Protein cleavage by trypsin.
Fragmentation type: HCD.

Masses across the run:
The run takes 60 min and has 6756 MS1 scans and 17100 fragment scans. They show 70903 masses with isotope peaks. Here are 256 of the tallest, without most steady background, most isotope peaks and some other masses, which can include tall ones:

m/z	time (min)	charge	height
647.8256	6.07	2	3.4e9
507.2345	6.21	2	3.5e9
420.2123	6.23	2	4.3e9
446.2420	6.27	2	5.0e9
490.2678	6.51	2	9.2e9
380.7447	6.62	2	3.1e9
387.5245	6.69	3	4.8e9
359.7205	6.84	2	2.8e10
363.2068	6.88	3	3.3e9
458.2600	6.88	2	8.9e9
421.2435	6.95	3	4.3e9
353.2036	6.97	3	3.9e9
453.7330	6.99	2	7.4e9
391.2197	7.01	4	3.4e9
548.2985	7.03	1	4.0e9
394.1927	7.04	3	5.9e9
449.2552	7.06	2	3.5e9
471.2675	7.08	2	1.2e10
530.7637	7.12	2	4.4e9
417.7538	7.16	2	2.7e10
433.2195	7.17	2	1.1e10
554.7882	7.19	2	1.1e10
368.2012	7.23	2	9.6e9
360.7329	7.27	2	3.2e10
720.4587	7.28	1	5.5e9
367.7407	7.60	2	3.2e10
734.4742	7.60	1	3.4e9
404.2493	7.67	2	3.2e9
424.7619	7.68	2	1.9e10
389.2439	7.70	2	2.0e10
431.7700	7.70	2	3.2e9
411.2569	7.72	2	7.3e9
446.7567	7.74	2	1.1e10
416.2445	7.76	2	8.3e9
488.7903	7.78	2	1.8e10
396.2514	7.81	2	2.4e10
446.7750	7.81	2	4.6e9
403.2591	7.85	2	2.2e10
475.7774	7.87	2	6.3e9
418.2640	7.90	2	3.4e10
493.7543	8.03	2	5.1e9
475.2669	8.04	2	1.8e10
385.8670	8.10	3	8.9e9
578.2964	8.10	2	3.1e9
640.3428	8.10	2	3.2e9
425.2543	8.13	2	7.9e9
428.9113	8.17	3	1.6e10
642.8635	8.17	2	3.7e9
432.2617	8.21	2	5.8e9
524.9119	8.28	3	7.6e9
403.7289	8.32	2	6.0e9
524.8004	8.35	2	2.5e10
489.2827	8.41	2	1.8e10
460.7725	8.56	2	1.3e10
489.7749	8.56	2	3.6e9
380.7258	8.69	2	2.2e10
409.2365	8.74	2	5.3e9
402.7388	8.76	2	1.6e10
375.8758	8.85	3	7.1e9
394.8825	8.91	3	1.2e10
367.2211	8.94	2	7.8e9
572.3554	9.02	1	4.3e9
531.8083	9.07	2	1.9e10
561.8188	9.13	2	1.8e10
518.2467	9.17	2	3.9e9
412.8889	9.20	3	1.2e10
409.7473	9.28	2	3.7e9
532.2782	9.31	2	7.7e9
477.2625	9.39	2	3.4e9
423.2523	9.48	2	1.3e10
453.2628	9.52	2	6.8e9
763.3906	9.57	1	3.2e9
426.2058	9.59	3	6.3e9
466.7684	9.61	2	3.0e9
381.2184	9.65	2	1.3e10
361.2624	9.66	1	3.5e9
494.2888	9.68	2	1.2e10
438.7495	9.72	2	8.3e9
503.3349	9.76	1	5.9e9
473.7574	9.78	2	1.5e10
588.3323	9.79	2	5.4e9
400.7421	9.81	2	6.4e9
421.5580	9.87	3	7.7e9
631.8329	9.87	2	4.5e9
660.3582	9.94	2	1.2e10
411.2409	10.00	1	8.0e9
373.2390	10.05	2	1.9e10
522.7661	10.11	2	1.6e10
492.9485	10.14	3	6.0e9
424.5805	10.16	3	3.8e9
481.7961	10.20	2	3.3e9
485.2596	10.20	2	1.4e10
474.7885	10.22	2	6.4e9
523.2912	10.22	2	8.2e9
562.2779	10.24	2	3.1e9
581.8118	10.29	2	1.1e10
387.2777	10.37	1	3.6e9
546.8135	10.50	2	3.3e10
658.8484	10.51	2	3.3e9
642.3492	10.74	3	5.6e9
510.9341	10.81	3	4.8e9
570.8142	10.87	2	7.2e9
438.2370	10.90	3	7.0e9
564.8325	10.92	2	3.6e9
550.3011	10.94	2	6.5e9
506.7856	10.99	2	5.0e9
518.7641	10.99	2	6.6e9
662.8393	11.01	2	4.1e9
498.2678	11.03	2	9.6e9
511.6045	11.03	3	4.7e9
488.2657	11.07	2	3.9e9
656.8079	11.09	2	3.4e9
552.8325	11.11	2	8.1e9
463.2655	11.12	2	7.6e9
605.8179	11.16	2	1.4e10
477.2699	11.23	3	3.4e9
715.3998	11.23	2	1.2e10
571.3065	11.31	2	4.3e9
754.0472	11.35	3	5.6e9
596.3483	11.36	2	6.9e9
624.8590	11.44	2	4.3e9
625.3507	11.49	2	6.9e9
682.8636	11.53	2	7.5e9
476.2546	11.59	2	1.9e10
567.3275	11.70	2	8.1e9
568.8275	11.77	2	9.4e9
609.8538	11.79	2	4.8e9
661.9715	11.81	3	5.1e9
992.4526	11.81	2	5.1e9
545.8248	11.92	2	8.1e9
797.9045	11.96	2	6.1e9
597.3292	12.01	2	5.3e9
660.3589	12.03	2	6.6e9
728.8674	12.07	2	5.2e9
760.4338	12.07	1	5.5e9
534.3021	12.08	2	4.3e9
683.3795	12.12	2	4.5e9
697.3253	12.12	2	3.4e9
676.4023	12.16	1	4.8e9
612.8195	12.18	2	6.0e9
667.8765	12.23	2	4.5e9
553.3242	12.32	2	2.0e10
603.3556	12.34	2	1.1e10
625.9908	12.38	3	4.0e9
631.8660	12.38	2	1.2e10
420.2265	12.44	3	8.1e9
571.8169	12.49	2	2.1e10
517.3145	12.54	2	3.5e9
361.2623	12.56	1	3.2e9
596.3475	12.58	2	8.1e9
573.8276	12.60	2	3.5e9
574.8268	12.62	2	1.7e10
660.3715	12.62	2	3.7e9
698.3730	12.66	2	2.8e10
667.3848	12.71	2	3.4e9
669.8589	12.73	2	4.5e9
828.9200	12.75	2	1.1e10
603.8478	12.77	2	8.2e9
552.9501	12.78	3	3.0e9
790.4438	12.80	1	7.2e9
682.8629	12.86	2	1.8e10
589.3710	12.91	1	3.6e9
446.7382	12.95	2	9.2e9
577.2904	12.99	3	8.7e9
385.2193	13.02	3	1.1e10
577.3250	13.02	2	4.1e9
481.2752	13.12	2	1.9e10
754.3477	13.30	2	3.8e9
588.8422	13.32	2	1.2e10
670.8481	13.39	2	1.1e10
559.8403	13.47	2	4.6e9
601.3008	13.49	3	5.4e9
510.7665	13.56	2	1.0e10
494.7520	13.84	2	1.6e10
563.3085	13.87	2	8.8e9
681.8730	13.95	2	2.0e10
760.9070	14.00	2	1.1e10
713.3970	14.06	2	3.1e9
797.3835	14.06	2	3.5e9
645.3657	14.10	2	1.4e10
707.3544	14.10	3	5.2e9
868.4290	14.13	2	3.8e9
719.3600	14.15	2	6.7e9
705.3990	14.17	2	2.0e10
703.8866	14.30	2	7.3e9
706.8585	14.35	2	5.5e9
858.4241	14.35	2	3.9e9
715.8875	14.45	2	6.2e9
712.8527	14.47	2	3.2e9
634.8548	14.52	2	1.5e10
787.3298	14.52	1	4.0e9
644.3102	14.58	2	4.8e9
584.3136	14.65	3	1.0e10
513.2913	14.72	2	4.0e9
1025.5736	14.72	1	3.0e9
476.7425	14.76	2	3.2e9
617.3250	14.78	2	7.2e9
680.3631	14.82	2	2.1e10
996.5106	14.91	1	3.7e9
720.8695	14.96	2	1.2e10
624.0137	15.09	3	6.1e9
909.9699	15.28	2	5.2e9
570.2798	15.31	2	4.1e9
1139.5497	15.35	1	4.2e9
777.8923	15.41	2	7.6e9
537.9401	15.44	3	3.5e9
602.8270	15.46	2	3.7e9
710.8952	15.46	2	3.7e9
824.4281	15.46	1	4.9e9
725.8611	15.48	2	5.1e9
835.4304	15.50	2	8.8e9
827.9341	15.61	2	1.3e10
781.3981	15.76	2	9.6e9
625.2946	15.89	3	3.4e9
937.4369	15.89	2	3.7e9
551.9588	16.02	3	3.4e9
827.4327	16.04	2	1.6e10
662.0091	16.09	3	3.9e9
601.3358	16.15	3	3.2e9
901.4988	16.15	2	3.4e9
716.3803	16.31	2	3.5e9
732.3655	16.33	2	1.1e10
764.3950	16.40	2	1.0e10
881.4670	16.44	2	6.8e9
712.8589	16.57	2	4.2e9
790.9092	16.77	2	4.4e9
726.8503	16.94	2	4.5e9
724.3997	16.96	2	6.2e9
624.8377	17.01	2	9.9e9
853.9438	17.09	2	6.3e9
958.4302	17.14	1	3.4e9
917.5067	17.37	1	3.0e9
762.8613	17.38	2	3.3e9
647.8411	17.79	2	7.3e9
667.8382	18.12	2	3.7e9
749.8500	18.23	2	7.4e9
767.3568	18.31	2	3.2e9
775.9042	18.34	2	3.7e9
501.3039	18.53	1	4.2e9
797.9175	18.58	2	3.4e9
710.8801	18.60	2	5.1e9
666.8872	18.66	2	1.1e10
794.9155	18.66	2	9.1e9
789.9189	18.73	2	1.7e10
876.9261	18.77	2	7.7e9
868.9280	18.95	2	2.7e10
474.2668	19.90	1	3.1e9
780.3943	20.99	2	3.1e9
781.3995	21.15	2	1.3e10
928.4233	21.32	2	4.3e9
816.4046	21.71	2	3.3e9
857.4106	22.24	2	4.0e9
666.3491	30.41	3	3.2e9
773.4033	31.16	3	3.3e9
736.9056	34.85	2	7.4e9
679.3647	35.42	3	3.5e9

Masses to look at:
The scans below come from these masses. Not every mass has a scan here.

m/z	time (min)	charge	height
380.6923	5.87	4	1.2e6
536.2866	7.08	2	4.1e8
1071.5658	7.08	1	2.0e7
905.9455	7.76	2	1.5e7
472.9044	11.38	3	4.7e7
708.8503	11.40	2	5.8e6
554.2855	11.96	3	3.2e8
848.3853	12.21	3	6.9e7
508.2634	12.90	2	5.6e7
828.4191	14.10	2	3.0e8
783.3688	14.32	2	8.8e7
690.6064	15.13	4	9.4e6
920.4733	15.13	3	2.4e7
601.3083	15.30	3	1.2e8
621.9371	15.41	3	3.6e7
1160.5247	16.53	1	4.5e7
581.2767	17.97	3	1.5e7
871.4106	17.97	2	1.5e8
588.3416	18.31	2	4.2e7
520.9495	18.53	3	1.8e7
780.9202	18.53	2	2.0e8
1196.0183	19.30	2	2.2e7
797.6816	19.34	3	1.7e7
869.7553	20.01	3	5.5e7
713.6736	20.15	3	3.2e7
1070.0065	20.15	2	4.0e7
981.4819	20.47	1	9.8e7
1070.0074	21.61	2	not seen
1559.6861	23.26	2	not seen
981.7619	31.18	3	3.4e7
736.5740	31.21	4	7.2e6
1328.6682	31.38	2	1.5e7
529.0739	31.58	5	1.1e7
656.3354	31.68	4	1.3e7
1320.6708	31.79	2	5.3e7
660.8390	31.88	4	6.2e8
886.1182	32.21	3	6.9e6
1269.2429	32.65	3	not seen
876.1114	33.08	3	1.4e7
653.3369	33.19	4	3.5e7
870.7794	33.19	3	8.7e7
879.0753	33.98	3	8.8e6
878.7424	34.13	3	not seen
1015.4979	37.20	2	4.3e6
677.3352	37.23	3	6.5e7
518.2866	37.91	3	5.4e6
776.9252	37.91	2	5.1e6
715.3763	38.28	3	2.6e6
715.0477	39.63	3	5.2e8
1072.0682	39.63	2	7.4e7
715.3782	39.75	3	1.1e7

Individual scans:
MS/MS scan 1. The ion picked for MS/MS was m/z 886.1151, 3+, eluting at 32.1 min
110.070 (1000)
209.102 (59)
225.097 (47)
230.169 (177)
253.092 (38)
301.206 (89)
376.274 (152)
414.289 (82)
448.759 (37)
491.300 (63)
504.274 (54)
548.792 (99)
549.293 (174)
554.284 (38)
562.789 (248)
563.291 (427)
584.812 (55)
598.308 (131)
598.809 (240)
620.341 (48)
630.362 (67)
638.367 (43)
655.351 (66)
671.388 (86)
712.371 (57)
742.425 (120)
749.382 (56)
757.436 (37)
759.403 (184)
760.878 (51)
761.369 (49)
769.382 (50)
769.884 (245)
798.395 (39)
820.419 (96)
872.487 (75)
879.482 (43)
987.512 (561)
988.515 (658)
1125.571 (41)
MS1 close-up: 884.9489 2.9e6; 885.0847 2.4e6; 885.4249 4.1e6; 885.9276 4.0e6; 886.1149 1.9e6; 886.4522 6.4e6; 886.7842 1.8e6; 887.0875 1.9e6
Candidate: no confident match

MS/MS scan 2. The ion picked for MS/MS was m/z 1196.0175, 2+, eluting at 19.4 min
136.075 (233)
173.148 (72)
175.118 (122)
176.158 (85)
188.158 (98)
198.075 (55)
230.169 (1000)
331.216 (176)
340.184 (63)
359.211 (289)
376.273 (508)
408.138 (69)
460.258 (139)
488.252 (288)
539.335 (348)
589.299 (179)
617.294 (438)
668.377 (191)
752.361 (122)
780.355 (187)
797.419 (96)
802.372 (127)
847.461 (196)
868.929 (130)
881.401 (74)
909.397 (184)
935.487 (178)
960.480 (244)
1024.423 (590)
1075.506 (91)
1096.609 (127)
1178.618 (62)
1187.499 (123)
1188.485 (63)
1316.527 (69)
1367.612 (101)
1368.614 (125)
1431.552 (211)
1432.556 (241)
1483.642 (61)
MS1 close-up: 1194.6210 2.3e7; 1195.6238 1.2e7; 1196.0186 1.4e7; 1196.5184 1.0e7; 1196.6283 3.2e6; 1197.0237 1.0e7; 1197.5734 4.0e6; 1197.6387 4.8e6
Candidate: (+229.16)-EEEYEDYEDYEEYK(+229.16) [99%]
Peak assignments:
Imm-Y: 136.075
whole tag: 230.169
a1: 331.216
b1: 359.211
y1: 376.273
int YED: 408.138
a2: 460.258
b2: 488.252
y2: 539.335
a3: 589.299
b3: 617.294
y3: 668.377
a4: 752.361
b4: 780.355
y4: 797.419
a5: 881.401
b5: 909.397
y5: 960.480
b6: 1024.423
y6: 1075.506
b8: 1316.527
y8: 1367.612
y8 isotope: 1368.614
b9: 1431.552
b9 isotope: 1432.556

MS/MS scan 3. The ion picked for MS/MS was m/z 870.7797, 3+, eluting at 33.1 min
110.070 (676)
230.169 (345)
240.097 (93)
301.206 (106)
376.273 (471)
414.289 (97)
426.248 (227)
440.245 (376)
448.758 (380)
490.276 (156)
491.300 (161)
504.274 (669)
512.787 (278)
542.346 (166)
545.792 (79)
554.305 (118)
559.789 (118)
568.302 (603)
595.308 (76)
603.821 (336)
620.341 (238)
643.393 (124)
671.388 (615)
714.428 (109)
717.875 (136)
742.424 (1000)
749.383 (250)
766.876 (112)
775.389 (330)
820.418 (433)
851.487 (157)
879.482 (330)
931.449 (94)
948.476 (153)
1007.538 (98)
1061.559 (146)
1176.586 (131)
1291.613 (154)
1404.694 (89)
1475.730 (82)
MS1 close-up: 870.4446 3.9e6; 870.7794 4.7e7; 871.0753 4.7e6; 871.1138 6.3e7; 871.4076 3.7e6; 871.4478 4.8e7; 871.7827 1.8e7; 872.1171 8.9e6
Candidate: (+229.16)-ALQEAHQQALDDLQAEEDK(+229.16) [99%]
Peak assignments:
Imm-H: 110.070
whole tag: 230.169
b1: 301.206
y1: 376.273
b2: 414.289
b6++: 440.245
y2: 491.300
b7++: 504.274
b3: 542.346
b8-NH3++: 559.789
b8++: 568.302
b9-NH3++: 595.308
b9++: 603.821
y3: 620.341
a4: 643.393
b4: 671.388
a5: 714.428
b11++: 717.875
b5: 742.424
y4: 749.383
b12-NH3++: 766.876
b12++: 775.389
y5: 820.418
a6: 851.487
b6: 879.482
y6-NH3: 931.449
y6: 948.476
b7: 1007.538
y7: 1061.559
y8: 1176.586
y9: 1291.613
y10: 1404.694
y11: 1475.730

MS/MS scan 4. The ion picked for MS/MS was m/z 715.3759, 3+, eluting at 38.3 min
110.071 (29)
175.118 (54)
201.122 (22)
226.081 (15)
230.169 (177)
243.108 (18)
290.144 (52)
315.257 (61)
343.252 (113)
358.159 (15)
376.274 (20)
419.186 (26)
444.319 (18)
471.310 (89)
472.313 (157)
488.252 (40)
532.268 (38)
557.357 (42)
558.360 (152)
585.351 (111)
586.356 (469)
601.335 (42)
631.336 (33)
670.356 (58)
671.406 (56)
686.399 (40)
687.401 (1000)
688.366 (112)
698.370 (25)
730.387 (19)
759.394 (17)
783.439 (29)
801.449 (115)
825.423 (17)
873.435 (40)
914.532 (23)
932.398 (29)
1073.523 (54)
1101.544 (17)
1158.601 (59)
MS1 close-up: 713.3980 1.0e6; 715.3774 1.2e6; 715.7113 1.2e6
Candidate: (+229.16)-EEISLLEDLNQVIEN(+0.98)R [99%]
Peak assignments:
y1: 175.118
whole tag: 230.169
y2: 290.144
int LED: 358.159
y3: 419.186
b2: 488.252
y4: 532.268
b3: 601.335
y5: 631.336
b4-H2O: 670.356
b4: 688.366
y6: 759.394
b5-H2O: 783.439
b5: 801.449
y7: 873.435
b6: 914.532
y9: 1101.544
b8: 1158.601

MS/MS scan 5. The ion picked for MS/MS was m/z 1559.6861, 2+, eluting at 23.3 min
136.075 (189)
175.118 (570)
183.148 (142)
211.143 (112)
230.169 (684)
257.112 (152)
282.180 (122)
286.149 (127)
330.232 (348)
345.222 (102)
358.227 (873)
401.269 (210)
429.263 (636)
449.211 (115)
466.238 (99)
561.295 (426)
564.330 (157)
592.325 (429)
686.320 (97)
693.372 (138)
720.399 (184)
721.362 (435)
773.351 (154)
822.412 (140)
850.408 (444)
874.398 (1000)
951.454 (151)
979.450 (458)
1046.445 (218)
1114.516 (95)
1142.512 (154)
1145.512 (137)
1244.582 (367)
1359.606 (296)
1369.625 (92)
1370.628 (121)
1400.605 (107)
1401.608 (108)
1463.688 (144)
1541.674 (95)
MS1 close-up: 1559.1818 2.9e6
Candidate: (+229.16)-QAYEEEYGSNLEDDVVGDTSGYYQR at M+2 [99%]
Peak assignments:
Imm-Y: 136.075
y1: 175.118
whole tag: 230.169
y2-NH3: 286.149
a1: 330.232
b1: 358.227
a2: 401.269
b2: 429.263
y3-NH3: 449.211
y3: 466.238
a3: 564.330
b3: 592.325
y5: 686.320
a4: 693.372
b4: 721.362
y6: 773.351
a5: 822.412
b5: 850.408
y7: 874.398
a6: 951.454
b6: 979.450
y9: 1046.445
a7: 1114.516
b7: 1142.512
y10: 1145.512
y11: 1244.582
y12: 1359.606
b10: 1400.605
b10 isotope: 1401.608

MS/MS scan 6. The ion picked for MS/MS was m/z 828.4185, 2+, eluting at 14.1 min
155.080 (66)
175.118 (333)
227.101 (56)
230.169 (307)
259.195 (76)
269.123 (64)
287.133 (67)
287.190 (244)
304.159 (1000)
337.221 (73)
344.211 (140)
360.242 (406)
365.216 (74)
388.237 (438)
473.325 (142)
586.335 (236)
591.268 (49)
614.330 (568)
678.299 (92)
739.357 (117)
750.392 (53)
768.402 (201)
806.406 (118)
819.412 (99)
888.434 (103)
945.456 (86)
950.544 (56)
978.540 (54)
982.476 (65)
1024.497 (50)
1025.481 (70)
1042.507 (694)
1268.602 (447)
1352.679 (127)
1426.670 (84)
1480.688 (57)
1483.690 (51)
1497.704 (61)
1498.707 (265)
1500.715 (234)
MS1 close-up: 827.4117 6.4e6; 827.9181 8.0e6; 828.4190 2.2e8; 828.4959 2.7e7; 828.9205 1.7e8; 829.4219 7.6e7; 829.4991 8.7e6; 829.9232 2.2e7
Candidate: (+229.16)-GTPEPGPLSATDER [99%]
Peak assignments:
int PG: 155.080
y1: 175.118
int PE: 227.101
whole tag: 230.169
a1: 259.195
y2-NH3: 287.133
b1: 287.190
y2: 304.159
a2: 360.242
int PGPL: 365.216
b2: 388.237
a4: 586.335
y5: 591.268
b4: 614.330
y6: 678.299
b6-H2O: 750.392
b6: 768.402
prec-H2O++: 819.412
y8: 888.434
y9: 945.456
a8: 950.544
b8: 978.540
y10-H2O: 1024.497
y10-NH3: 1025.481
y10: 1042.507
y12: 1268.602
b12: 1352.679

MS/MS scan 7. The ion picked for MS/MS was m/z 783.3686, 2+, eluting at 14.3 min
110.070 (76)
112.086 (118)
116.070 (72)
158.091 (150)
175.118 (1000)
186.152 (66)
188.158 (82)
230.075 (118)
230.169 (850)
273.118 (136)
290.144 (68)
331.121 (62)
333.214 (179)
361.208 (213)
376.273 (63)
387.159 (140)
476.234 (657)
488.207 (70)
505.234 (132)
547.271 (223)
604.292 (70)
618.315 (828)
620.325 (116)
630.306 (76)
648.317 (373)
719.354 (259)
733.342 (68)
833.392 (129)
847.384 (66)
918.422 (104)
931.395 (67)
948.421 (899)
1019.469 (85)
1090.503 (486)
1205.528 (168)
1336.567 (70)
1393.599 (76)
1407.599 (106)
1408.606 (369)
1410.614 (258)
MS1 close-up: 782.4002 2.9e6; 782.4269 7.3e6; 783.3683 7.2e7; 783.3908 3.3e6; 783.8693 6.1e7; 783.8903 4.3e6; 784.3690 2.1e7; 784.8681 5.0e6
Candidate: (+229.16)-MDATANDITNDR [99%]
Peak assignments:
Imm-R-NH3: 112.086
y1-NH3: 158.091
y1: 175.118
int ND: 230.075
whole tag: 230.169
y2-NH3: 273.118
y2: 290.144
int TND: 331.121
a1: 333.214
b1: 361.208
y3-NH3: 387.159
b2: 476.234
y4-NH3: 488.207
y4: 505.234
b3: 547.271
y5: 618.315
a4: 620.325
b4-H2O: 630.306
b4: 648.317
b5: 719.354
y6: 733.342
b6: 833.392
y7: 847.384
y8: 918.422
b7-NH3: 931.395
b7: 948.421
y9: 1019.469
y10: 1090.503
y11: 1205.528

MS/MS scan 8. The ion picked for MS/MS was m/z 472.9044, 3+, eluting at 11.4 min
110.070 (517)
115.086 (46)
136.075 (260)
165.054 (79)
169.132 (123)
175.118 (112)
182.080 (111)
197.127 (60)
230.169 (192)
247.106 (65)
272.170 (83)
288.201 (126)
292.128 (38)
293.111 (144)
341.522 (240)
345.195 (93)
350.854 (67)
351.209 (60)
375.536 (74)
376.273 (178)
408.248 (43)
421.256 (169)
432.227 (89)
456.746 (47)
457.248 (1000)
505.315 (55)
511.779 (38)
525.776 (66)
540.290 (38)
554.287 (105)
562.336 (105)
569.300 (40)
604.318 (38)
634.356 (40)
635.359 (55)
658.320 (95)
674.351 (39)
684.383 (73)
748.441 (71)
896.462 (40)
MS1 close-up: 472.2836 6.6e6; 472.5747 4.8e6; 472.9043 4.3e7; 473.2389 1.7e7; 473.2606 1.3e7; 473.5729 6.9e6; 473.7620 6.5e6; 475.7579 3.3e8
Candidate: (+229.16)-DSLRPDHGQY [99%]
Peak assignments:
Imm-H: 110.070
Imm-Y: 136.075
y1: 182.080
whole tag: 230.169
y2-H2O: 292.128
y2-NH3: 293.111
b1: 345.195
b4++: 351.209
b2: 432.227
b6++: 457.248
b7++: 525.776
b8++: 554.287
b4-NH3: 684.383
b6-NH3: 896.462

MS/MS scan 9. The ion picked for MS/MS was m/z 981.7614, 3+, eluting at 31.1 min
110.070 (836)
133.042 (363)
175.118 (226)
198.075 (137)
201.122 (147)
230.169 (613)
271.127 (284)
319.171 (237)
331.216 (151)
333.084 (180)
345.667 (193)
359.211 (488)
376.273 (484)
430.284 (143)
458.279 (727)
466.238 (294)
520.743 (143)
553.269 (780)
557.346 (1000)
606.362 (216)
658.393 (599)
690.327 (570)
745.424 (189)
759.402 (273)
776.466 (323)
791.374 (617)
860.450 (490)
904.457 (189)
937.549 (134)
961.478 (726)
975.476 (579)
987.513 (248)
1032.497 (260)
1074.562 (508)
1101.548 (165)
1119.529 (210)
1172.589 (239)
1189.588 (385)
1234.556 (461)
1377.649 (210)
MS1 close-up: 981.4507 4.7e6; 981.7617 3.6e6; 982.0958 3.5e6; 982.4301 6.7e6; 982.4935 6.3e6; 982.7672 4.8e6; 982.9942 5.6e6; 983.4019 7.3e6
Candidate: (+229.16)-EVVTSDDGSDC(+57.02)GDGMDLGLTHSFSGR [99%]
Peak assignments:
Imm-H: 110.070
Imm-C(cam): 133.042
y1: 175.118
int VT: 201.122
whole tag: 230.169
y3: 319.171
a1: 331.216
int DC(+57.02)G: 333.084
y6++: 345.667
b1: 359.211
a2: 430.284
b2: 458.279
y4: 466.238
y5: 553.269
b3: 557.346
b4: 658.393
y6: 690.327
b5: 745.424
y7: 791.374
b6: 860.450
y8: 904.457
y9: 961.478
b7: 975.476
b8: 1032.497
y10: 1074.562
b9: 1119.529
y11: 1189.588
b10: 1234.556
y13: 1377.649

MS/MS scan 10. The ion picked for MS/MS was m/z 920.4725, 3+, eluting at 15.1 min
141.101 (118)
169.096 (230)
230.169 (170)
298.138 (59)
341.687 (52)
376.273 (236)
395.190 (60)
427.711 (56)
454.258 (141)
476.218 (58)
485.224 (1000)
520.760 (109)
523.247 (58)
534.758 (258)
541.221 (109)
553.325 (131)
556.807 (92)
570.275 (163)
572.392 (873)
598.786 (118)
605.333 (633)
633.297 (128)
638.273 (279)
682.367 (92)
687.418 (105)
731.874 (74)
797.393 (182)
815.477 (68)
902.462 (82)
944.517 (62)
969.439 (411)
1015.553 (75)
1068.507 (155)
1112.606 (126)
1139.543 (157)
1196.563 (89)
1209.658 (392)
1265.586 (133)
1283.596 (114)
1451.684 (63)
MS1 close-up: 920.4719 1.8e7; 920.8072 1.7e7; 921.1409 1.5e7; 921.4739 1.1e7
Candidate: (+229.16)-SHVEDGDVAGSPAVPPAEQDPVK(+229.16) [99%]
Peak assignments:
int PA-CO: 141.101
int PA: 169.096
whole tag: 230.169
int PAE: 298.138
b4++: 341.687
y1: 376.273
int PPAE: 395.190
b6++: 427.711
b2: 454.258
b7-H2O++: 476.218
b7++: 485.224
int PPAEQ: 523.247
b8++: 534.758
int PAEQD: 541.221
b3: 553.325
y8++: 556.807
b9++: 570.275
y3: 572.392
b10++: 598.786
y9++: 605.333
b11-H2O++: 633.297
int PPAEQD: 638.273
b4: 682.367
y4: 687.418
b5: 797.393
y5: 815.477
y6: 944.517
b7: 969.439
y7: 1015.553
b8: 1068.507
y8: 1112.606
b9: 1139.543
b10: 1196.563
y9: 1209.658
b11-H2O: 1265.586
b11: 1283.596
b13: 1451.684

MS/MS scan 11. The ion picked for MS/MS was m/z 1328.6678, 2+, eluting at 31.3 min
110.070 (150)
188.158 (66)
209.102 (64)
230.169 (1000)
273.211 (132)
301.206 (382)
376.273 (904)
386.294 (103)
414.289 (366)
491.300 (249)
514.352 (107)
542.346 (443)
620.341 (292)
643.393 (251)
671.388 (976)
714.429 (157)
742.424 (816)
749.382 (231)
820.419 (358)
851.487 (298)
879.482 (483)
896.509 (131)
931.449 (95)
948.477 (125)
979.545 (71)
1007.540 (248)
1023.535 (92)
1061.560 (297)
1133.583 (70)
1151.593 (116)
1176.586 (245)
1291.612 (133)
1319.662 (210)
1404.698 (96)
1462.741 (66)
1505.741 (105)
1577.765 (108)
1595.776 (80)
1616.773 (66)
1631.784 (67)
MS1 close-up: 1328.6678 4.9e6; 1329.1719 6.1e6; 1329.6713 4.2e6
Candidate: unidentified

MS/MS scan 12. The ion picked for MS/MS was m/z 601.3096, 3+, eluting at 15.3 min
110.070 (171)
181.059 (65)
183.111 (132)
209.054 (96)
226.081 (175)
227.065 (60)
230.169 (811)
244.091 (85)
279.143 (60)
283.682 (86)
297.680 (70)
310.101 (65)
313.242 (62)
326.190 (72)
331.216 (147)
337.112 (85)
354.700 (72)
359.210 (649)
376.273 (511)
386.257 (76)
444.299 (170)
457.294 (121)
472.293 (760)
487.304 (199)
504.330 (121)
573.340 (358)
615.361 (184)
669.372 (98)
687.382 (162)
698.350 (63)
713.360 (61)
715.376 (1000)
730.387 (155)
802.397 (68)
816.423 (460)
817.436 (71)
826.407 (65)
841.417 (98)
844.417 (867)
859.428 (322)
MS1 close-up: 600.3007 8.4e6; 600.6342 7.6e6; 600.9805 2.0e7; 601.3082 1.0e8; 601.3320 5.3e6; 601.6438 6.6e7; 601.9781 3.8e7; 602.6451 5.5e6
Candidate: (+229.16)-ELENEVEN(-17.03)EQK(+229.16) [75%]
Peak assignments:
int EN(-17.03)-H2O: 209.054
int EN-H2O: 226.081
int EN(-17.03): 227.065
whole tag: 230.169
int EN: 244.091
a1: 331.216
b1: 359.210
y1: 376.273
a2: 444.299
b2: 472.293
y2-NH3: 487.304
y2: 504.330
a3: 573.340
y3-H2O: 615.361
a4: 687.382
b4-NH3: 698.350
y4-NH3: 713.360
b4: 715.376
y4: 730.387
a5: 816.423
b5-H2O: 826.407
y5-H2O: 841.417
b5: 844.417
y5: 859.428

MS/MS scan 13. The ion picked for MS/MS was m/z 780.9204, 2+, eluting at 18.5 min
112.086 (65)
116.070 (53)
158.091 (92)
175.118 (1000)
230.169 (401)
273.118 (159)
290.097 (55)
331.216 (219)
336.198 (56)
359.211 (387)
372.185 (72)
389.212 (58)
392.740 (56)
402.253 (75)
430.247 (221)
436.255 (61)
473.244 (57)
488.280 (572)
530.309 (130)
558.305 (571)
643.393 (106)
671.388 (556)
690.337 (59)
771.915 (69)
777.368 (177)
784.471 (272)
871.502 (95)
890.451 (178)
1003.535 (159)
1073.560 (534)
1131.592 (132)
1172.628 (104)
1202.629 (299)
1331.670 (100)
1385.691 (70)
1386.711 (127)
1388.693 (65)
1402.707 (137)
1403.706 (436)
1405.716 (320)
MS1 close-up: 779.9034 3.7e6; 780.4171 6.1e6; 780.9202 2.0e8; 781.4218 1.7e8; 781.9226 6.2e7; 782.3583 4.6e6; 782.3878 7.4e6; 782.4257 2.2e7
Candidate: (+229.16)-EAQLLSSDVVDR [99%]
Peak assignments:
Imm-R-NH3: 112.086
y1-NH3: 158.091
y1: 175.118
whole tag: 230.169
y2-NH3: 273.118
int SSD: 290.097
a1: 331.216
b1: 359.211
y3-NH3: 372.185
y3: 389.212
a2: 402.253
b2: 430.247
y4: 488.280
a3: 530.309
b3: 558.305
a4: 643.393
b4: 671.388
y6: 690.337
prec-H2O++: 771.915
y7: 777.368
b5: 784.471
b6: 871.502
y8: 890.451
y9: 1003.535
b8: 1073.560
y10: 1131.592
b9: 1172.628
y11: 1202.629
b11: 1386.711

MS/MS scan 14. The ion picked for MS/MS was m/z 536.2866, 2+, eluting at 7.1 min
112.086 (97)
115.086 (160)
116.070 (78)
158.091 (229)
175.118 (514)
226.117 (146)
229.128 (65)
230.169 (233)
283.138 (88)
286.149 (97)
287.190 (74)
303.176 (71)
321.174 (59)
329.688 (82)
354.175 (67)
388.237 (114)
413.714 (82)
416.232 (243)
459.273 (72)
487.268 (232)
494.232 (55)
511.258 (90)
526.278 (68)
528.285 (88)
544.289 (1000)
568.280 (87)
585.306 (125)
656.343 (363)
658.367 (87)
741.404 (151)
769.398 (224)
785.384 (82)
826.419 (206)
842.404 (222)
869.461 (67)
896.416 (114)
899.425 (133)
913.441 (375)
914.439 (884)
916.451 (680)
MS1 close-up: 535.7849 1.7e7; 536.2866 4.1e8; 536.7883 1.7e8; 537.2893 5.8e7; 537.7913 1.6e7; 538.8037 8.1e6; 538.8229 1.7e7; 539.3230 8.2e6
Candidate: (+229.16)-GEAGPQGAR [99%]
Peak assignments:
Imm-R-NH3: 112.086
y1-NH3: 158.091
y1: 175.118
int PQ: 226.117
y2-NH3: 229.128
whole tag: 230.169
int GPQ: 283.138
y3-NH3: 286.149
b1: 287.190
y3: 303.176
int AGPQ: 354.175
a2: 388.237
b2: 416.232
a3: 459.273
b3: 487.268
y5-NH3: 511.258
b4-H2O: 526.278
y5: 528.285
b4: 544.289
y6-NH3: 568.280
y6: 585.306
y7: 656.343
a6: 741.404
b6: 769.398
y8: 785.384
b7: 826.419

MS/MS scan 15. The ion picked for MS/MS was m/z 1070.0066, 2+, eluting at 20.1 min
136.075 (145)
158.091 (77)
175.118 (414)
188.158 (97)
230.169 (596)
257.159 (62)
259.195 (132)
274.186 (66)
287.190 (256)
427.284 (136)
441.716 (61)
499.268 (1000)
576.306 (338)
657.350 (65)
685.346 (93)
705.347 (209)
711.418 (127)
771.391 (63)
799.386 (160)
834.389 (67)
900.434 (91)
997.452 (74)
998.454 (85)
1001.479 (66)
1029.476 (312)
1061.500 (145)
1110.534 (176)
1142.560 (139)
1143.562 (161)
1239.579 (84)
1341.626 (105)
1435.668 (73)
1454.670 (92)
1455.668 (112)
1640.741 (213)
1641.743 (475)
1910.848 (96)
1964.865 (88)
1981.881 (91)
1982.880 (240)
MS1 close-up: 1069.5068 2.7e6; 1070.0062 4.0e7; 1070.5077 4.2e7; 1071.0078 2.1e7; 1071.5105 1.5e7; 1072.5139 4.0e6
Candidate: (+229.16)-GPDWNTELYEEGGSTVR [99%]
Peak assignments:
Imm-Y: 136.075
y1-NH3: 158.091
y1: 175.118
whole tag: 230.169
y2-NH3: 257.159
a1: 259.195
y2: 274.186
b1: 287.190
b3: 499.268
y6: 576.306
a4: 657.350
b4: 685.346
y7: 705.347
a5: 771.391
b5: 799.386
y8: 834.389
b6: 900.434
y9: 997.452
y9 isotope: 998.454
a7: 1001.479
b7: 1029.476
prec-NH3++: 1061.500
y10: 1110.534
b8: 1142.560
b8 isotope: 1143.562
y11: 1239.579
y13: 1454.670
y13 isotope: 1455.668
y14: 1640.741

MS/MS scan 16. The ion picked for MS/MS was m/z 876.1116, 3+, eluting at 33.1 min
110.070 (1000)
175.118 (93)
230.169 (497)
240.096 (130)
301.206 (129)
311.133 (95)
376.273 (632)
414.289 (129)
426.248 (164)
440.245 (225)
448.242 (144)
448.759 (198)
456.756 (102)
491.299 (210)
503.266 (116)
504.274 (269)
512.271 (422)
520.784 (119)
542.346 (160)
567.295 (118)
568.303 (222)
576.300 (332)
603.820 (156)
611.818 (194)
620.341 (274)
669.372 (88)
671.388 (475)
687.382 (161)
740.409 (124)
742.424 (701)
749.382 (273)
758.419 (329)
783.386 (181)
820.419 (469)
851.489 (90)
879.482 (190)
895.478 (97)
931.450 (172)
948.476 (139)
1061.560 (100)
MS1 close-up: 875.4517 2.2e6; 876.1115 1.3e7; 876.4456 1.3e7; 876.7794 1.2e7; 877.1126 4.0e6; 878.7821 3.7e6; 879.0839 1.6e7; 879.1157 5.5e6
Against scan 3, this peptide measures about 16.00 Da heavier. The peaks in common include that scan's b5, y1, y2, y3, y4, y5, y6 and y7. Moved by the same mass, divided by the ion's charge: that scan's b6 to 895.478, b6++ to 448.242, b7++ to 512.271, b8++ to 576.300, b9++ to 611.818.
Candidate: (+229.16)-ALQEAH(+15.99)QQALDDLQAEEDK(+229.16) [65%]
Peak assignments:
Imm-H: 110.070
whole tag: 230.169
b1: 301.206
y1: 376.273
b2: 414.289
b6++: 448.242
y2: 491.299
b7-H2O++: 503.266
b7++: 512.271
b3: 542.346
b8-H2O++: 567.295
b8++: 576.300
b9++: 611.818
y3: 620.341
b4: 671.388
b5: 742.424
y4: 749.382
b12++: 783.386
y5: 820.419
b6: 895.478
y6-NH3: 931.450
y6: 948.476
y7: 1061.560

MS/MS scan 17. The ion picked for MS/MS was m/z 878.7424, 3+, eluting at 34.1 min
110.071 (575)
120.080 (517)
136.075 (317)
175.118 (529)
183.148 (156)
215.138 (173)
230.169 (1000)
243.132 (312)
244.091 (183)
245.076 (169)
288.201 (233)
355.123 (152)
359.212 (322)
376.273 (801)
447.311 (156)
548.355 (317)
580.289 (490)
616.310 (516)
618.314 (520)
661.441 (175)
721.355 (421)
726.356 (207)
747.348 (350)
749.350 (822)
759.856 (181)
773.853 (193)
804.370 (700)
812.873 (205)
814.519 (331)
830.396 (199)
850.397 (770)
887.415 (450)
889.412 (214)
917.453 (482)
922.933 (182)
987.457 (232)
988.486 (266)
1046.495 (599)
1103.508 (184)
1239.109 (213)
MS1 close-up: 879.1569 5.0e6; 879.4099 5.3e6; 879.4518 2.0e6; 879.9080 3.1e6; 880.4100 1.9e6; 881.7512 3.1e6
Candidate: (+229.16)-ELC(+57.02)DGLELENEDVYMATTFR [99%]
Peak assignments:
Imm-F: 120.080
Imm-Y: 136.075
y1: 175.118
whole tag: 230.169
b1: 359.212
y6: 726.356
b4: 747.348
b5: 804.370
y7: 889.412
b6: 917.453
y8: 988.486
b7: 1046.495
y9: 1103.508

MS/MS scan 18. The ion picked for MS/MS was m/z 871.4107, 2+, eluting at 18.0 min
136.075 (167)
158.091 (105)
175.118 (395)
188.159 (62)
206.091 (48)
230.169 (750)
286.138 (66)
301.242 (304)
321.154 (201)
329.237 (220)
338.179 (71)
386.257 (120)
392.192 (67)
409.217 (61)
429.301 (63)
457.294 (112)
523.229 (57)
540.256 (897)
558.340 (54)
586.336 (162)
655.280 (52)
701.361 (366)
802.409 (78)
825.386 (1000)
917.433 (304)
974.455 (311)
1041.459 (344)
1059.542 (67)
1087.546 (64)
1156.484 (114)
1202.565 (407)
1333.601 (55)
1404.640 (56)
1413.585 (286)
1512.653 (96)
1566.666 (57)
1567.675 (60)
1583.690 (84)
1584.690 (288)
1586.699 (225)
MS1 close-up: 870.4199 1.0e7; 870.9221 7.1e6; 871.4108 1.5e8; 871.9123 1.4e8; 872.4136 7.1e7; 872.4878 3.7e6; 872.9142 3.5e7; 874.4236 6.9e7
Candidate: (+229.16)-VGAEDTDGIDMAYR [99%]
Peak assignments:
Imm-Y: 136.075
y1-NH3: 158.091
y1: 175.118
whole tag: 230.169
int DGI: 286.138
a1: 301.242
y2-NH3: 321.154
b1: 329.237
y2: 338.179
b2: 386.257
y3-NH3: 392.192
y3: 409.217
a3: 429.301
b3: 457.294
y4-NH3: 523.229
y4: 540.256
a4: 558.340
b4: 586.336
y5: 655.280
b5: 701.361
b6: 802.409
y7: 825.386
b7: 917.433
b8: 974.455
y9: 1041.459
a9: 1059.542
b9: 1087.546
y10: 1156.484
b10: 1202.565
b11: 1333.601
b12: 1404.640
y13: 1413.585

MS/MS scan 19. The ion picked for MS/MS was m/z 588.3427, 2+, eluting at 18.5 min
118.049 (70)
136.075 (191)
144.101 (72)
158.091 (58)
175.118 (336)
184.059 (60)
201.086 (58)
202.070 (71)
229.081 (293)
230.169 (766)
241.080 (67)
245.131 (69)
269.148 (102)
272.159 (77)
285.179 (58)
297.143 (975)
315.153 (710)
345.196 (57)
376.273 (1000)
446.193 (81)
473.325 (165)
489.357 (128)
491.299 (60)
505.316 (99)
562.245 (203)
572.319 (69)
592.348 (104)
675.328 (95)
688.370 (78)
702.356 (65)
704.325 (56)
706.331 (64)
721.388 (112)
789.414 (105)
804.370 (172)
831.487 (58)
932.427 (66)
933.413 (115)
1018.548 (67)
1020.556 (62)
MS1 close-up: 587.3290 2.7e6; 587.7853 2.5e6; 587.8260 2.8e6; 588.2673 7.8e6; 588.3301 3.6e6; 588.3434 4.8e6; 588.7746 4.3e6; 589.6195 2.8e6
Candidate: (+229.16)-DTLETIVR [90%]
Peak assignments:
y1-NH3: 158.091
y1: 175.118
whole tag: 230.169
b1: 345.196
b4: 688.370
b5: 789.414
y7: 831.487

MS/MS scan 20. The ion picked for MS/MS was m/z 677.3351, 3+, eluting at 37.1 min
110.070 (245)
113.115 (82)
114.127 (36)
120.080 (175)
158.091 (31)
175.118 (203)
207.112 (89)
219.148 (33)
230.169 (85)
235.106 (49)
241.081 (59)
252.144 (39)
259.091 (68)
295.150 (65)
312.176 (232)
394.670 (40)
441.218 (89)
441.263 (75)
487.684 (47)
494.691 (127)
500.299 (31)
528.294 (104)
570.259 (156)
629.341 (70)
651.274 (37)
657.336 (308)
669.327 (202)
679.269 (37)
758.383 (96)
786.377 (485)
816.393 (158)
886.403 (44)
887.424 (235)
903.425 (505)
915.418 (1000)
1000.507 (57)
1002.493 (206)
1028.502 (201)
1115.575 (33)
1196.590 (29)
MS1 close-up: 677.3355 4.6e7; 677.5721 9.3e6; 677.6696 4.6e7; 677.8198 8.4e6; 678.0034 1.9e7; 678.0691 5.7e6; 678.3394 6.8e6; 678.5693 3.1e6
Candidate: (+229.16)-PNSEEEIVSFVEEHR [99%]
Peak assignments:
Imm-H: 110.070
Imm-F: 120.080
y1-NH3: 158.091
y1: 175.118
int SF-CO: 207.112
whole tag: 230.169
int SF: 235.106
int EE-H2O: 241.081
int EE: 259.091
y2-NH3: 295.150
y2: 312.176
y3: 441.218
b2: 441.263
a3: 500.299
b3: 528.294
y4: 570.259
a4: 629.341
b4: 657.336
y5: 669.327
a5: 758.383
b5: 786.377
y6: 816.393
y7-NH3: 886.403
a6: 887.424
y7: 903.425
b6: 915.418
a7: 1000.507
y8: 1002.493
b7: 1028.502
y9: 1115.575
b9-H2O: 1196.590

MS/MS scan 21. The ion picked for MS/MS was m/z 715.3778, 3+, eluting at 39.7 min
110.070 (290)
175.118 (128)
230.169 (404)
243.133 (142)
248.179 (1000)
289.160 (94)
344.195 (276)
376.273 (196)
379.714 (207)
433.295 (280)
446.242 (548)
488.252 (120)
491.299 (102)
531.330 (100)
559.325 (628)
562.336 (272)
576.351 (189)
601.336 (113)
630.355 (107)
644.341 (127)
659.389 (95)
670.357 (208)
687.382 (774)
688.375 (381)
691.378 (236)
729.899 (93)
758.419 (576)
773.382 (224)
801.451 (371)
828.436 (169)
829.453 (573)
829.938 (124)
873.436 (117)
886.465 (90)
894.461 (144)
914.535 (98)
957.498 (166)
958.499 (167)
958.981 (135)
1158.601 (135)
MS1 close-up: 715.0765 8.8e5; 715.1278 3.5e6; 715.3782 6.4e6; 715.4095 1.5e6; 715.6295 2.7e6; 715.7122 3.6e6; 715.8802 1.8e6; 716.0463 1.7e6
Same precursor as scan 4. A modification may sit on another residue here, which would move the fragments between the two sites. Recurring here: that scan's b2, b3, b5, b6, b8, y1 and y7.
Candidate: (+229.16)-EEISLLEDLN(+0.98)QVIENR [95%]
Peak assignments:
y1: 175.118
whole tag: 230.169
y2: 289.160
b2: 488.252
b3: 601.336
y5: 630.355
b4-H2O: 670.357
b5: 801.451
y7: 873.436
b6: 914.535
b8: 1158.601

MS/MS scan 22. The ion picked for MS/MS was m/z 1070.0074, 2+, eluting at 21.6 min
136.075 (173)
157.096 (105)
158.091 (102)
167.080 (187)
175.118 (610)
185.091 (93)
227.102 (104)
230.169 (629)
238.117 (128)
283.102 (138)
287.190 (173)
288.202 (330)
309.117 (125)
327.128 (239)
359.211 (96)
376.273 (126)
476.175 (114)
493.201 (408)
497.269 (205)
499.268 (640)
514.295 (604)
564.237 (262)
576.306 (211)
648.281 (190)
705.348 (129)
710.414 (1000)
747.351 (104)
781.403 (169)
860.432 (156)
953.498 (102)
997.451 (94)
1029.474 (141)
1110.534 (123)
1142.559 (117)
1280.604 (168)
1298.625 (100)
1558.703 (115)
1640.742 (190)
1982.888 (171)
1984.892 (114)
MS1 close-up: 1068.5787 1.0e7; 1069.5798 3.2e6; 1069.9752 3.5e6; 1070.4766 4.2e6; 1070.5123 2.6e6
The same precursor as scan 15. The peaks in common include scan 15's b7, b8, y1, y6, y7, y9, y10 and y14.
Candidate: (+229.16)-GPDWNTELYEEGGSTVR [90%]
Peak assignments:
Imm-Y: 136.075
y1-NH3: 158.091
y1: 175.118
whole tag: 230.169
b1: 287.190
b3: 499.268
y6: 576.306
y7: 705.348
y9: 997.451
b7: 1029.474
y10: 1110.534
b8: 1142.559
y14: 1640.742

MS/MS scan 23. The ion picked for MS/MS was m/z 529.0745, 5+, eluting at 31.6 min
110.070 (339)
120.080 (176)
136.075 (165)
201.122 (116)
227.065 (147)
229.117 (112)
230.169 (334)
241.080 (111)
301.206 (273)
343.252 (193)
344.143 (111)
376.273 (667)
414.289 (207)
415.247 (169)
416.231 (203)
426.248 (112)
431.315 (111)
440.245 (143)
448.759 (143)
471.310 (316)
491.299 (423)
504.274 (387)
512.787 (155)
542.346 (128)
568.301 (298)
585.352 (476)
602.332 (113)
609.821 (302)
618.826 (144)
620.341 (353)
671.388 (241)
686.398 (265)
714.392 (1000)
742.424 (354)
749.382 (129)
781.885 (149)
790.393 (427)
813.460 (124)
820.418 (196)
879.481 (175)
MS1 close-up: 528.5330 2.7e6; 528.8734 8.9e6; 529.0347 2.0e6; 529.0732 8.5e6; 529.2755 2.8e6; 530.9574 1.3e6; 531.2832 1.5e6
Candidate: (+229.16)-ALQEAHQQTLDDLQAEEDK(+229.16) at M+1 [99%]
Peak assignments:
Imm-H: 110.070
int LD-CO: 201.122
int LD: 229.117
whole tag: 230.169
b1: 301.206
int LDD: 344.143
y1: 376.273
b2: 414.289
b6++: 440.245
y2: 491.299
b7++: 504.274
b3: 542.346
b8++: 568.301
y3-H2O: 602.332
b9-H2O++: 609.821
b9++: 618.826
y3: 620.341
b4: 671.388
b5: 742.424
y4: 749.382
b12-NH3++: 781.885
b12++: 790.393
y5: 820.418
b6: 879.481

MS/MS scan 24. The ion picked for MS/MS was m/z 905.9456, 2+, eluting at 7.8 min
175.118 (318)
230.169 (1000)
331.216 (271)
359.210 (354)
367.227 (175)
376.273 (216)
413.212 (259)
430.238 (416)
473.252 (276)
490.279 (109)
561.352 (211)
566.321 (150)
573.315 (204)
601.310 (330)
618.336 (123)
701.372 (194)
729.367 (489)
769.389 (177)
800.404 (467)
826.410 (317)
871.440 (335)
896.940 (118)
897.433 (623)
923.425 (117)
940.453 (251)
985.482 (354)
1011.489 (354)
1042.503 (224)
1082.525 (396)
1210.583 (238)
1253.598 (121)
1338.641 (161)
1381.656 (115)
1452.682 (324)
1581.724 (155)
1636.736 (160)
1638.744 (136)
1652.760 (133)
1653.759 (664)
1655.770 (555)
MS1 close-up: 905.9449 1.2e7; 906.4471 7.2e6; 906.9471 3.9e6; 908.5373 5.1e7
Candidate: (+229.16)-ENQQAANGPNQPSAR [99%]
Peak assignments:
y1: 175.118
whole tag: 230.169
a1: 331.216
b1: 359.210
y4-NH3: 413.212
y4: 430.238
b2: 473.252
a3: 573.315
b3: 601.310
a4: 701.372
b4: 729.367
y7: 769.389
b5: 800.404
y8: 826.410
b6: 871.440
prec-H2O++: 896.940
prec-NH3++: 897.433
y9-NH3: 923.425
y9: 940.453
b7: 985.482
y10: 1011.489
b8: 1042.503
y11: 1082.525
y12: 1210.583
b10: 1253.598
y13: 1338.641
b11: 1381.656
y14: 1452.682

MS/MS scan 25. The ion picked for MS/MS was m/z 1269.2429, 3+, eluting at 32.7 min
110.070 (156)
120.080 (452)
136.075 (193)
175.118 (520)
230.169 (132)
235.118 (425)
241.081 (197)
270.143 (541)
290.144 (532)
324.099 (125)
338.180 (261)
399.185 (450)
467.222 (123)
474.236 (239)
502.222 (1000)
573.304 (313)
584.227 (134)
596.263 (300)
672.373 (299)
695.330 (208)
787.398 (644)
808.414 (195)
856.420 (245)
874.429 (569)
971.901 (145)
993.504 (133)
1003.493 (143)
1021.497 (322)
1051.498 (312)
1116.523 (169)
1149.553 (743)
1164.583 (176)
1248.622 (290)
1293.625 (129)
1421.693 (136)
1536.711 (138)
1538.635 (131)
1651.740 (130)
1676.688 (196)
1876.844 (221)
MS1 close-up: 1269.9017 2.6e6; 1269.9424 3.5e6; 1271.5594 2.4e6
Candidate: (+229.16)-EDVVDSFQVYC(+57.02)VEEPQDDQEINELVEEYR at M+1 [99%]
Peak assignments:
Imm-F: 120.080
Imm-Y: 136.075
y1: 175.118
whole tag: 230.169
int YC(+57.02): 324.099
y2: 338.180
y3: 467.222
b2: 474.236
b3: 573.304
int PQDDQ: 584.227
y4: 596.263
b4: 672.373
y5: 695.330
b5: 787.398
y6: 808.414
b6-H2O: 856.420
b6: 874.429
a7: 993.504
b7-H2O: 1003.493
b7: 1021.497
y8: 1051.498
b8: 1149.553
y9: 1164.583
b9: 1248.622
y10: 1293.625
y11: 1421.693
y12: 1536.711
y13: 1651.740
y15: 1876.844

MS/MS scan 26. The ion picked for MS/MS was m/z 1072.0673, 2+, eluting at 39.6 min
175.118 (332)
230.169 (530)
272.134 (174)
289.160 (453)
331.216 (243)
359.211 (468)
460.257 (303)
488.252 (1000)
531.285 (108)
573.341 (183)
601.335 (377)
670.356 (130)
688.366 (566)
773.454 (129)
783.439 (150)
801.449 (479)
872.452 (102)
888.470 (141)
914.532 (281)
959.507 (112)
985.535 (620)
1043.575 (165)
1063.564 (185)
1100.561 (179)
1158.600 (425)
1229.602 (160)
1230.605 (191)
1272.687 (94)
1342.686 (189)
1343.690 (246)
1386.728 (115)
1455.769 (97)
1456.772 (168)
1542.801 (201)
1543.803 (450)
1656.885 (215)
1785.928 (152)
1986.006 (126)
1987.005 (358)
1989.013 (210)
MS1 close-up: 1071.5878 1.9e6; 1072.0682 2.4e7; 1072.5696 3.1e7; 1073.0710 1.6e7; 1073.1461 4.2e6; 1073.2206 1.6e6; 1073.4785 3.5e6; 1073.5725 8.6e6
Relative to scan 4, the neutral mass is about 0.99 Da lighter. The peaks in common include that scan's b2, b3, b4, b5, b6, b8 and y1. Shifted by that mass: that scan's y2 to 289.160, y4 to 531.285, y7 to 872.452, y9 to 1100.561.
Candidate: (+229.16)-EEISLLEDLNQVIENR [99%]
Peak assignments:
y1: 175.118
whole tag: 230.169
y2-NH3: 272.134
y2: 289.160
a1: 331.216
b1: 359.211
a2: 460.257
b2: 488.252
y4: 531.285
a3: 573.341
b3: 601.335
b4-H2O: 670.356
b4: 688.366
a5: 773.454
b5-H2O: 783.439
b5: 801.449
y7: 872.452
b6: 914.532
y8: 985.535
b7: 1043.575
prec-NH3++: 1063.564
y9: 1100.561
b8: 1158.600
y10: 1229.602
y10 isotope: 1230.605
y11: 1342.686
y11 isotope: 1343.690
y12: 1455.769
y12 isotope: 1456.772
y13: 1542.801

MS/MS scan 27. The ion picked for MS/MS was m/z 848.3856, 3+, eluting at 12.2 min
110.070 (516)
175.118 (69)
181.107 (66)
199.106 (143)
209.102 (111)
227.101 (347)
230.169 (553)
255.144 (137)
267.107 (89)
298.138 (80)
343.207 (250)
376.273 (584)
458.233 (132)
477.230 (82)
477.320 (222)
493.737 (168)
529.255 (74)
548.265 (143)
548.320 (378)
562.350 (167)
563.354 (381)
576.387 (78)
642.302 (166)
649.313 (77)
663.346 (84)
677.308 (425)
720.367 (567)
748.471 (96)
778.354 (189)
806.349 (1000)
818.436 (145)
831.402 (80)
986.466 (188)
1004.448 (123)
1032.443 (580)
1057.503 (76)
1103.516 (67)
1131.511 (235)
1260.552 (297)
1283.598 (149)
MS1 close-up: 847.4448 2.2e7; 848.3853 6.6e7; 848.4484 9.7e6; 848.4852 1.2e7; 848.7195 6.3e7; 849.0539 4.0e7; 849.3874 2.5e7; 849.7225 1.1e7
Candidate: (+229.16)-SC(+57.02)AEEPEVEPEAHEGDGDK(+229.16) [99%]
Peak assignments:
Imm-H: 110.070
int AH-CO: 181.107
int EP-CO: 199.106
int AH: 209.102
int EP: 227.101
whole tag: 230.169
int HE: 267.107
int PEA: 298.138
y1: 376.273
b2: 477.230
y7++: 493.737
y8++: 529.255
b3: 548.265
y3: 548.320
y10++: 642.302
a4: 649.313
y4: 663.346
b4: 677.308
y5: 720.367
a5: 778.354
b5: 806.349
y6-H2O: 831.402
y7: 986.466
a7: 1004.448
b7: 1032.443
y8: 1057.503
a8: 1103.516
b8: 1131.511
b9: 1260.552
y10: 1283.598

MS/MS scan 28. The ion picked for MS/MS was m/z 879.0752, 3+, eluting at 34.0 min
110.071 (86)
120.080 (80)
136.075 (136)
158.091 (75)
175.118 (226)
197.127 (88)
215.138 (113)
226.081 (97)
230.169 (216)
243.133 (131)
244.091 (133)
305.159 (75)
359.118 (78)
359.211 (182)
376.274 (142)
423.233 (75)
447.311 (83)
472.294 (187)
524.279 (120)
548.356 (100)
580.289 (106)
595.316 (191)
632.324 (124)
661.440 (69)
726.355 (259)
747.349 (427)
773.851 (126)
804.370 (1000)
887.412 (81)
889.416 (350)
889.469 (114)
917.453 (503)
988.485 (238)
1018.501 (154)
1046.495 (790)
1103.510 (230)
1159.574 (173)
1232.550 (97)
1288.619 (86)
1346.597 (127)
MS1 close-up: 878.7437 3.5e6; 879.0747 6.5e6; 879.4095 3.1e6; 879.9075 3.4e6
Candidate: (+229.16)-ELC(+57.02)DGLELENEDVYMATTFR at M+1 [99%]
Peak assignments:
Imm-F: 120.080
Imm-Y: 136.075
y1-NH3: 158.091
y1: 175.118
int LE-CO: 215.138
int EN-H2O: 226.081
whole tag: 230.169
int LE: 243.133
int EN: 244.091
y2-NH3: 305.159
int NED: 359.118
b1: 359.211
y3: 423.233
b2: 472.294
y4: 524.279
y5: 595.316
b3: 632.324
y6: 726.355
b4: 747.349
b5: 804.370
y7: 889.416
b6: 917.453
y8: 988.485
a7: 1018.501
b7: 1046.495
y9: 1103.510
b8: 1159.574
y10: 1232.550
b9: 1288.619
y11: 1346.597

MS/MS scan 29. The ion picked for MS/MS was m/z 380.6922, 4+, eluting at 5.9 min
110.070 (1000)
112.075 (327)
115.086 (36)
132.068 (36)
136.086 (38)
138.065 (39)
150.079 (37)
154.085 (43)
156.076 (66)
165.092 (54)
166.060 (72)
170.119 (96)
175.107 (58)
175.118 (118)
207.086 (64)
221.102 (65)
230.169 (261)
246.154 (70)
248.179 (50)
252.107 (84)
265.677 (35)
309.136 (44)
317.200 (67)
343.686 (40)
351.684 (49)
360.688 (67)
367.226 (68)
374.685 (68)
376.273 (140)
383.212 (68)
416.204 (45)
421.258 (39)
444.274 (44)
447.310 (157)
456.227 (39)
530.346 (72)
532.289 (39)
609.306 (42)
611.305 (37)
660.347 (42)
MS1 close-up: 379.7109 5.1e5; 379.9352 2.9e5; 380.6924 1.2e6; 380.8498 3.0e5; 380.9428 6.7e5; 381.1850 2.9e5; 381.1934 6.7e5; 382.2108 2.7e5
Candidate: unknown

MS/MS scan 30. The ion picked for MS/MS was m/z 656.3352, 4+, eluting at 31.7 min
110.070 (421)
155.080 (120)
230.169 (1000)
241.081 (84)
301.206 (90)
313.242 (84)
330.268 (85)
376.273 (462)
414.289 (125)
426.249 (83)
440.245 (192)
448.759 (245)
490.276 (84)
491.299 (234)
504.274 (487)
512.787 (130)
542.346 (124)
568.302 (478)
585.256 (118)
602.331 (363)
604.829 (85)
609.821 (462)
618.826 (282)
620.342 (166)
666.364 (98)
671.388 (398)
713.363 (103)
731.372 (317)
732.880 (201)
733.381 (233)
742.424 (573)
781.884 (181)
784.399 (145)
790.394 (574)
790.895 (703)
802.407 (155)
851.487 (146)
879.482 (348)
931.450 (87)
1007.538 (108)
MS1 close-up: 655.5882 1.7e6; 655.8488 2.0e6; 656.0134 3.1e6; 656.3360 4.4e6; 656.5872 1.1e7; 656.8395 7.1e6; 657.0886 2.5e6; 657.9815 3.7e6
Candidate: (+229.16)-ALQEAHQQTLDDLQAE(-18.01)EDK(+229.16) [80%] or (+229.16)-ALQEAHQQTLDDLQAEE(-18.01)DK(+229.16) [10%]
Peak assignments (best match):
Imm-H: 110.070
whole tag: 230.169
int E(-18.01)E: 241.081
b1: 301.206
y1: 376.273
b2: 414.289
b6++: 440.245
y2: 491.299
b7++: 504.274
b3: 542.346
b8++: 568.302
y3-H2O: 602.331
b9-H2O++: 609.821
b9++: 618.826
y3: 620.342
b10-H2O++: 666.364
b4: 671.388
y4-H2O: 713.363
y4: 731.372
b11++: 732.880
b11++ isotope: 733.381
b5: 742.424
b12-NH3++: 781.884
y5-H2O: 784.399
b12++: 790.394
b12++ isotope: 790.895
y5: 802.407
a6: 851.487
b6: 879.482
b7: 1007.538

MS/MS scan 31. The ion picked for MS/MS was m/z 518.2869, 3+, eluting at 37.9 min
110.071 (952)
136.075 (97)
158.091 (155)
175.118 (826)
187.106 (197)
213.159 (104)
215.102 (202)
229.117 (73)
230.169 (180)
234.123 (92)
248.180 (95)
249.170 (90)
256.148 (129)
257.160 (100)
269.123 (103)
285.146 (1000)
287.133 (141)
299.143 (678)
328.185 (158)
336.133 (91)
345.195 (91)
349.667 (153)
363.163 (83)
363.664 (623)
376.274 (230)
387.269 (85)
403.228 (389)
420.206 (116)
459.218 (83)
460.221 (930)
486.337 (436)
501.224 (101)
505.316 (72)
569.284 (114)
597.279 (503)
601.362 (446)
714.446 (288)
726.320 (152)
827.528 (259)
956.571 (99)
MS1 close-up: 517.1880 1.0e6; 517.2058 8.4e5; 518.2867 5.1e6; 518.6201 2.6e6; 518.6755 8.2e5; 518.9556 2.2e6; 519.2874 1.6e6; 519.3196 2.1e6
Candidate: (+229.16)-DDHELIDVLVR [99%]
Peak assignments:
Imm-H: 110.071
y1-NH3: 158.091
y1: 175.118
int DV-CO: 187.106
int VL: 213.159
int DV: 215.102
int ID: 229.117
whole tag: 230.169
y2-NH3: 257.160
b3++: 299.143
int IDV: 328.185
b1: 345.195
b4++: 363.664
y3: 387.269
b5++: 420.206
b2: 460.221
y4: 486.337
a3: 569.284
b3: 597.279
y5: 601.362
y6: 714.446
b4: 726.320
y7: 827.528
y8: 956.571

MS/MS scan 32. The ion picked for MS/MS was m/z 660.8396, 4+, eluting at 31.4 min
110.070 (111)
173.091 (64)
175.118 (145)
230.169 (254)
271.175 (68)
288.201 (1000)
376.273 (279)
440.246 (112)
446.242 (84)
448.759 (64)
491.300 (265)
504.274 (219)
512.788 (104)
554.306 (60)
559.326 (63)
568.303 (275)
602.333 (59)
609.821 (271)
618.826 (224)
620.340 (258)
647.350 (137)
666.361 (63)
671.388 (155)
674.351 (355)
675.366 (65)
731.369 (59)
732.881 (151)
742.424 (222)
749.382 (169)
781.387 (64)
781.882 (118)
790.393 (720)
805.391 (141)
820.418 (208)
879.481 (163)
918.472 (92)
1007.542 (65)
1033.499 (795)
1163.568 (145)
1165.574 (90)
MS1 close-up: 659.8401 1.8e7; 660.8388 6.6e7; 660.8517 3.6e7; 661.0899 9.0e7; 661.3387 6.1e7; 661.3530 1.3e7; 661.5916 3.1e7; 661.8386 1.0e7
Candidate: (+229.16)-ALQEAHQQTLDDLQAEEDK(+229.16) [99%]
Peak assignments:
Imm-H: 110.070
whole tag: 230.169
y1: 376.273
b6++: 440.246
y2: 491.300
b7++: 504.274
b8++: 568.303
y3-H2O: 602.333
b9-H2O++: 609.821
b9++: 618.826
y3: 620.340
b10-H2O++: 666.361
b4: 671.388
b10++: 675.366
y4-H2O: 731.369
b11++: 732.881
b5: 742.424
y4: 749.382
b12-H2O++: 781.387
b12-NH3++: 781.882
b12++: 790.393
y5: 820.418
b6: 879.481
b7: 1007.542

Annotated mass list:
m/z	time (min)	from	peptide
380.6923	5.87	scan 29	unlabelled
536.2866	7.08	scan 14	(+229.16)-GEAGPQGAR
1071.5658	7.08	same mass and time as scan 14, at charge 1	(+229.16)-GEAGPQGAR
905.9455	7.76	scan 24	(+229.16)-ENQQAANGPNQPSAR
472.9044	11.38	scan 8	(+229.16)-DSLRPDHGQY
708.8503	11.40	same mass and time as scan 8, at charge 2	(+229.16)-DSLRPDHGQY
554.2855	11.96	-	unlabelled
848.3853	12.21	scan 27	(+229.16)-SC(+57.02)AEEPEVEPEAHEGDGDK(+229.16)
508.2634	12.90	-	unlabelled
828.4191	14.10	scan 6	(+229.16)-GTPEPGPLSATDER
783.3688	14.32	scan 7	(+229.16)-MDATANDITNDR
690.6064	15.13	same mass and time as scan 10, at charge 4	(+229.16)-SHVEDGDVAGSPAVPPAEQDPVK(+229.16)
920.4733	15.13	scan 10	(+229.16)-SHVEDGDVAGSPAVPPAEQDPVK(+229.16)
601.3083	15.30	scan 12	(+229.16)-ELENEVEN(-17.03)EQK(+229.16) (uncertain)
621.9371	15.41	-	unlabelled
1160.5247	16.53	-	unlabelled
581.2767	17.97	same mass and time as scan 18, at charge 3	(+229.16)-VGAEDTDGIDMAYR
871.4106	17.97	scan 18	(+229.16)-VGAEDTDGIDMAYR
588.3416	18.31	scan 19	(+229.16)-DTLETIVR
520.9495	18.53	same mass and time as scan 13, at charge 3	(+229.16)-EAQLLSSDVVDR
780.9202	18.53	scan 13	(+229.16)-EAQLLSSDVVDR
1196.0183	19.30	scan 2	(+229.16)-EEEYEDYEDYEEYK(+229.16)
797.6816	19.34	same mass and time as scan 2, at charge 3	(+229.16)-EEEYEDYEDYEEYK(+229.16)
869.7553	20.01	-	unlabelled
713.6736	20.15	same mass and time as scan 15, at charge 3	(+229.16)-GPDWNTELYEEGGSTVR
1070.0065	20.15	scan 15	(+229.16)-GPDWNTELYEEGGSTVR
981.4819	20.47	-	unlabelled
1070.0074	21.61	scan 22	(+229.16)-GPDWNTELYEEGGSTVR
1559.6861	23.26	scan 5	(+229.16)-QAYEEEYGSNLEDDVVGDTSGYYQR at M+2
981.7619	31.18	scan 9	(+229.16)-EVVTSDDGSDC(+57.02)GDGMDLGLTHSFSGR
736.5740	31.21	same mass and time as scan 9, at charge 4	(+229.16)-EVVTSDDGSDC(+57.02)GDGMDLGLTHSFSGR
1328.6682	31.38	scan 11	unlabelled
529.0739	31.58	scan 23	(+229.16)-ALQEAHQQTLDDLQAEEDK(+229.16) at M+1
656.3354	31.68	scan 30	(+229.16)-ALQEAHQQTLDDLQAE(-18.01)EDK(+229.16) (site uncertain)
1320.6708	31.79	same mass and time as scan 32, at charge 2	(+229.16)-ALQEAHQQTLDDLQAEEDK(+229.16)
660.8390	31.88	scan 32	(+229.16)-ALQEAHQQTLDDLQAEEDK(+229.16)
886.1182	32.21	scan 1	unlabelled
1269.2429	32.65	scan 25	(+229.16)-EDVVDSFQVYC(+57.02)VEEPQDDQEINELVEEYR at M+1
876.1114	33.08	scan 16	(+229.16)-ALQEAH(+15.99)QQALDDLQAEEDK(+229.16) (uncertain)
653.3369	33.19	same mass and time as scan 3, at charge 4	(+229.16)-ALQEAHQQALDDLQAEEDK(+229.16)
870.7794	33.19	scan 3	(+229.16)-ALQEAHQQALDDLQAEEDK(+229.16)
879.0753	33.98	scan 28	(+229.16)-ELC(+57.02)DGLELENEDVYMATTFR at M+1
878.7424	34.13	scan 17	(+229.16)-ELC(+57.02)DGLELENEDVYMATTFR
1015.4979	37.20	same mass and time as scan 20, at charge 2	(+229.16)-PNSEEEIVSFVEEHR
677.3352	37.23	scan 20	(+229.16)-PNSEEEIVSFVEEHR
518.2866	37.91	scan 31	(+229.16)-DDHELIDVLVR
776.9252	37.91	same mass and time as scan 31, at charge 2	(+229.16)-DDHELIDVLVR
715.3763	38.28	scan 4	(+229.16)-EEISLLEDLNQVIEN(+0.98)R
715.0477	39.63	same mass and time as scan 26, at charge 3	(+229.16)-EEISLLEDLNQVIENR
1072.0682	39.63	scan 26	(+229.16)-EEISLLEDLNQVIENR
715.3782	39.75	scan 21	(+229.16)-EEISLLEDLN(+0.98)QVIENR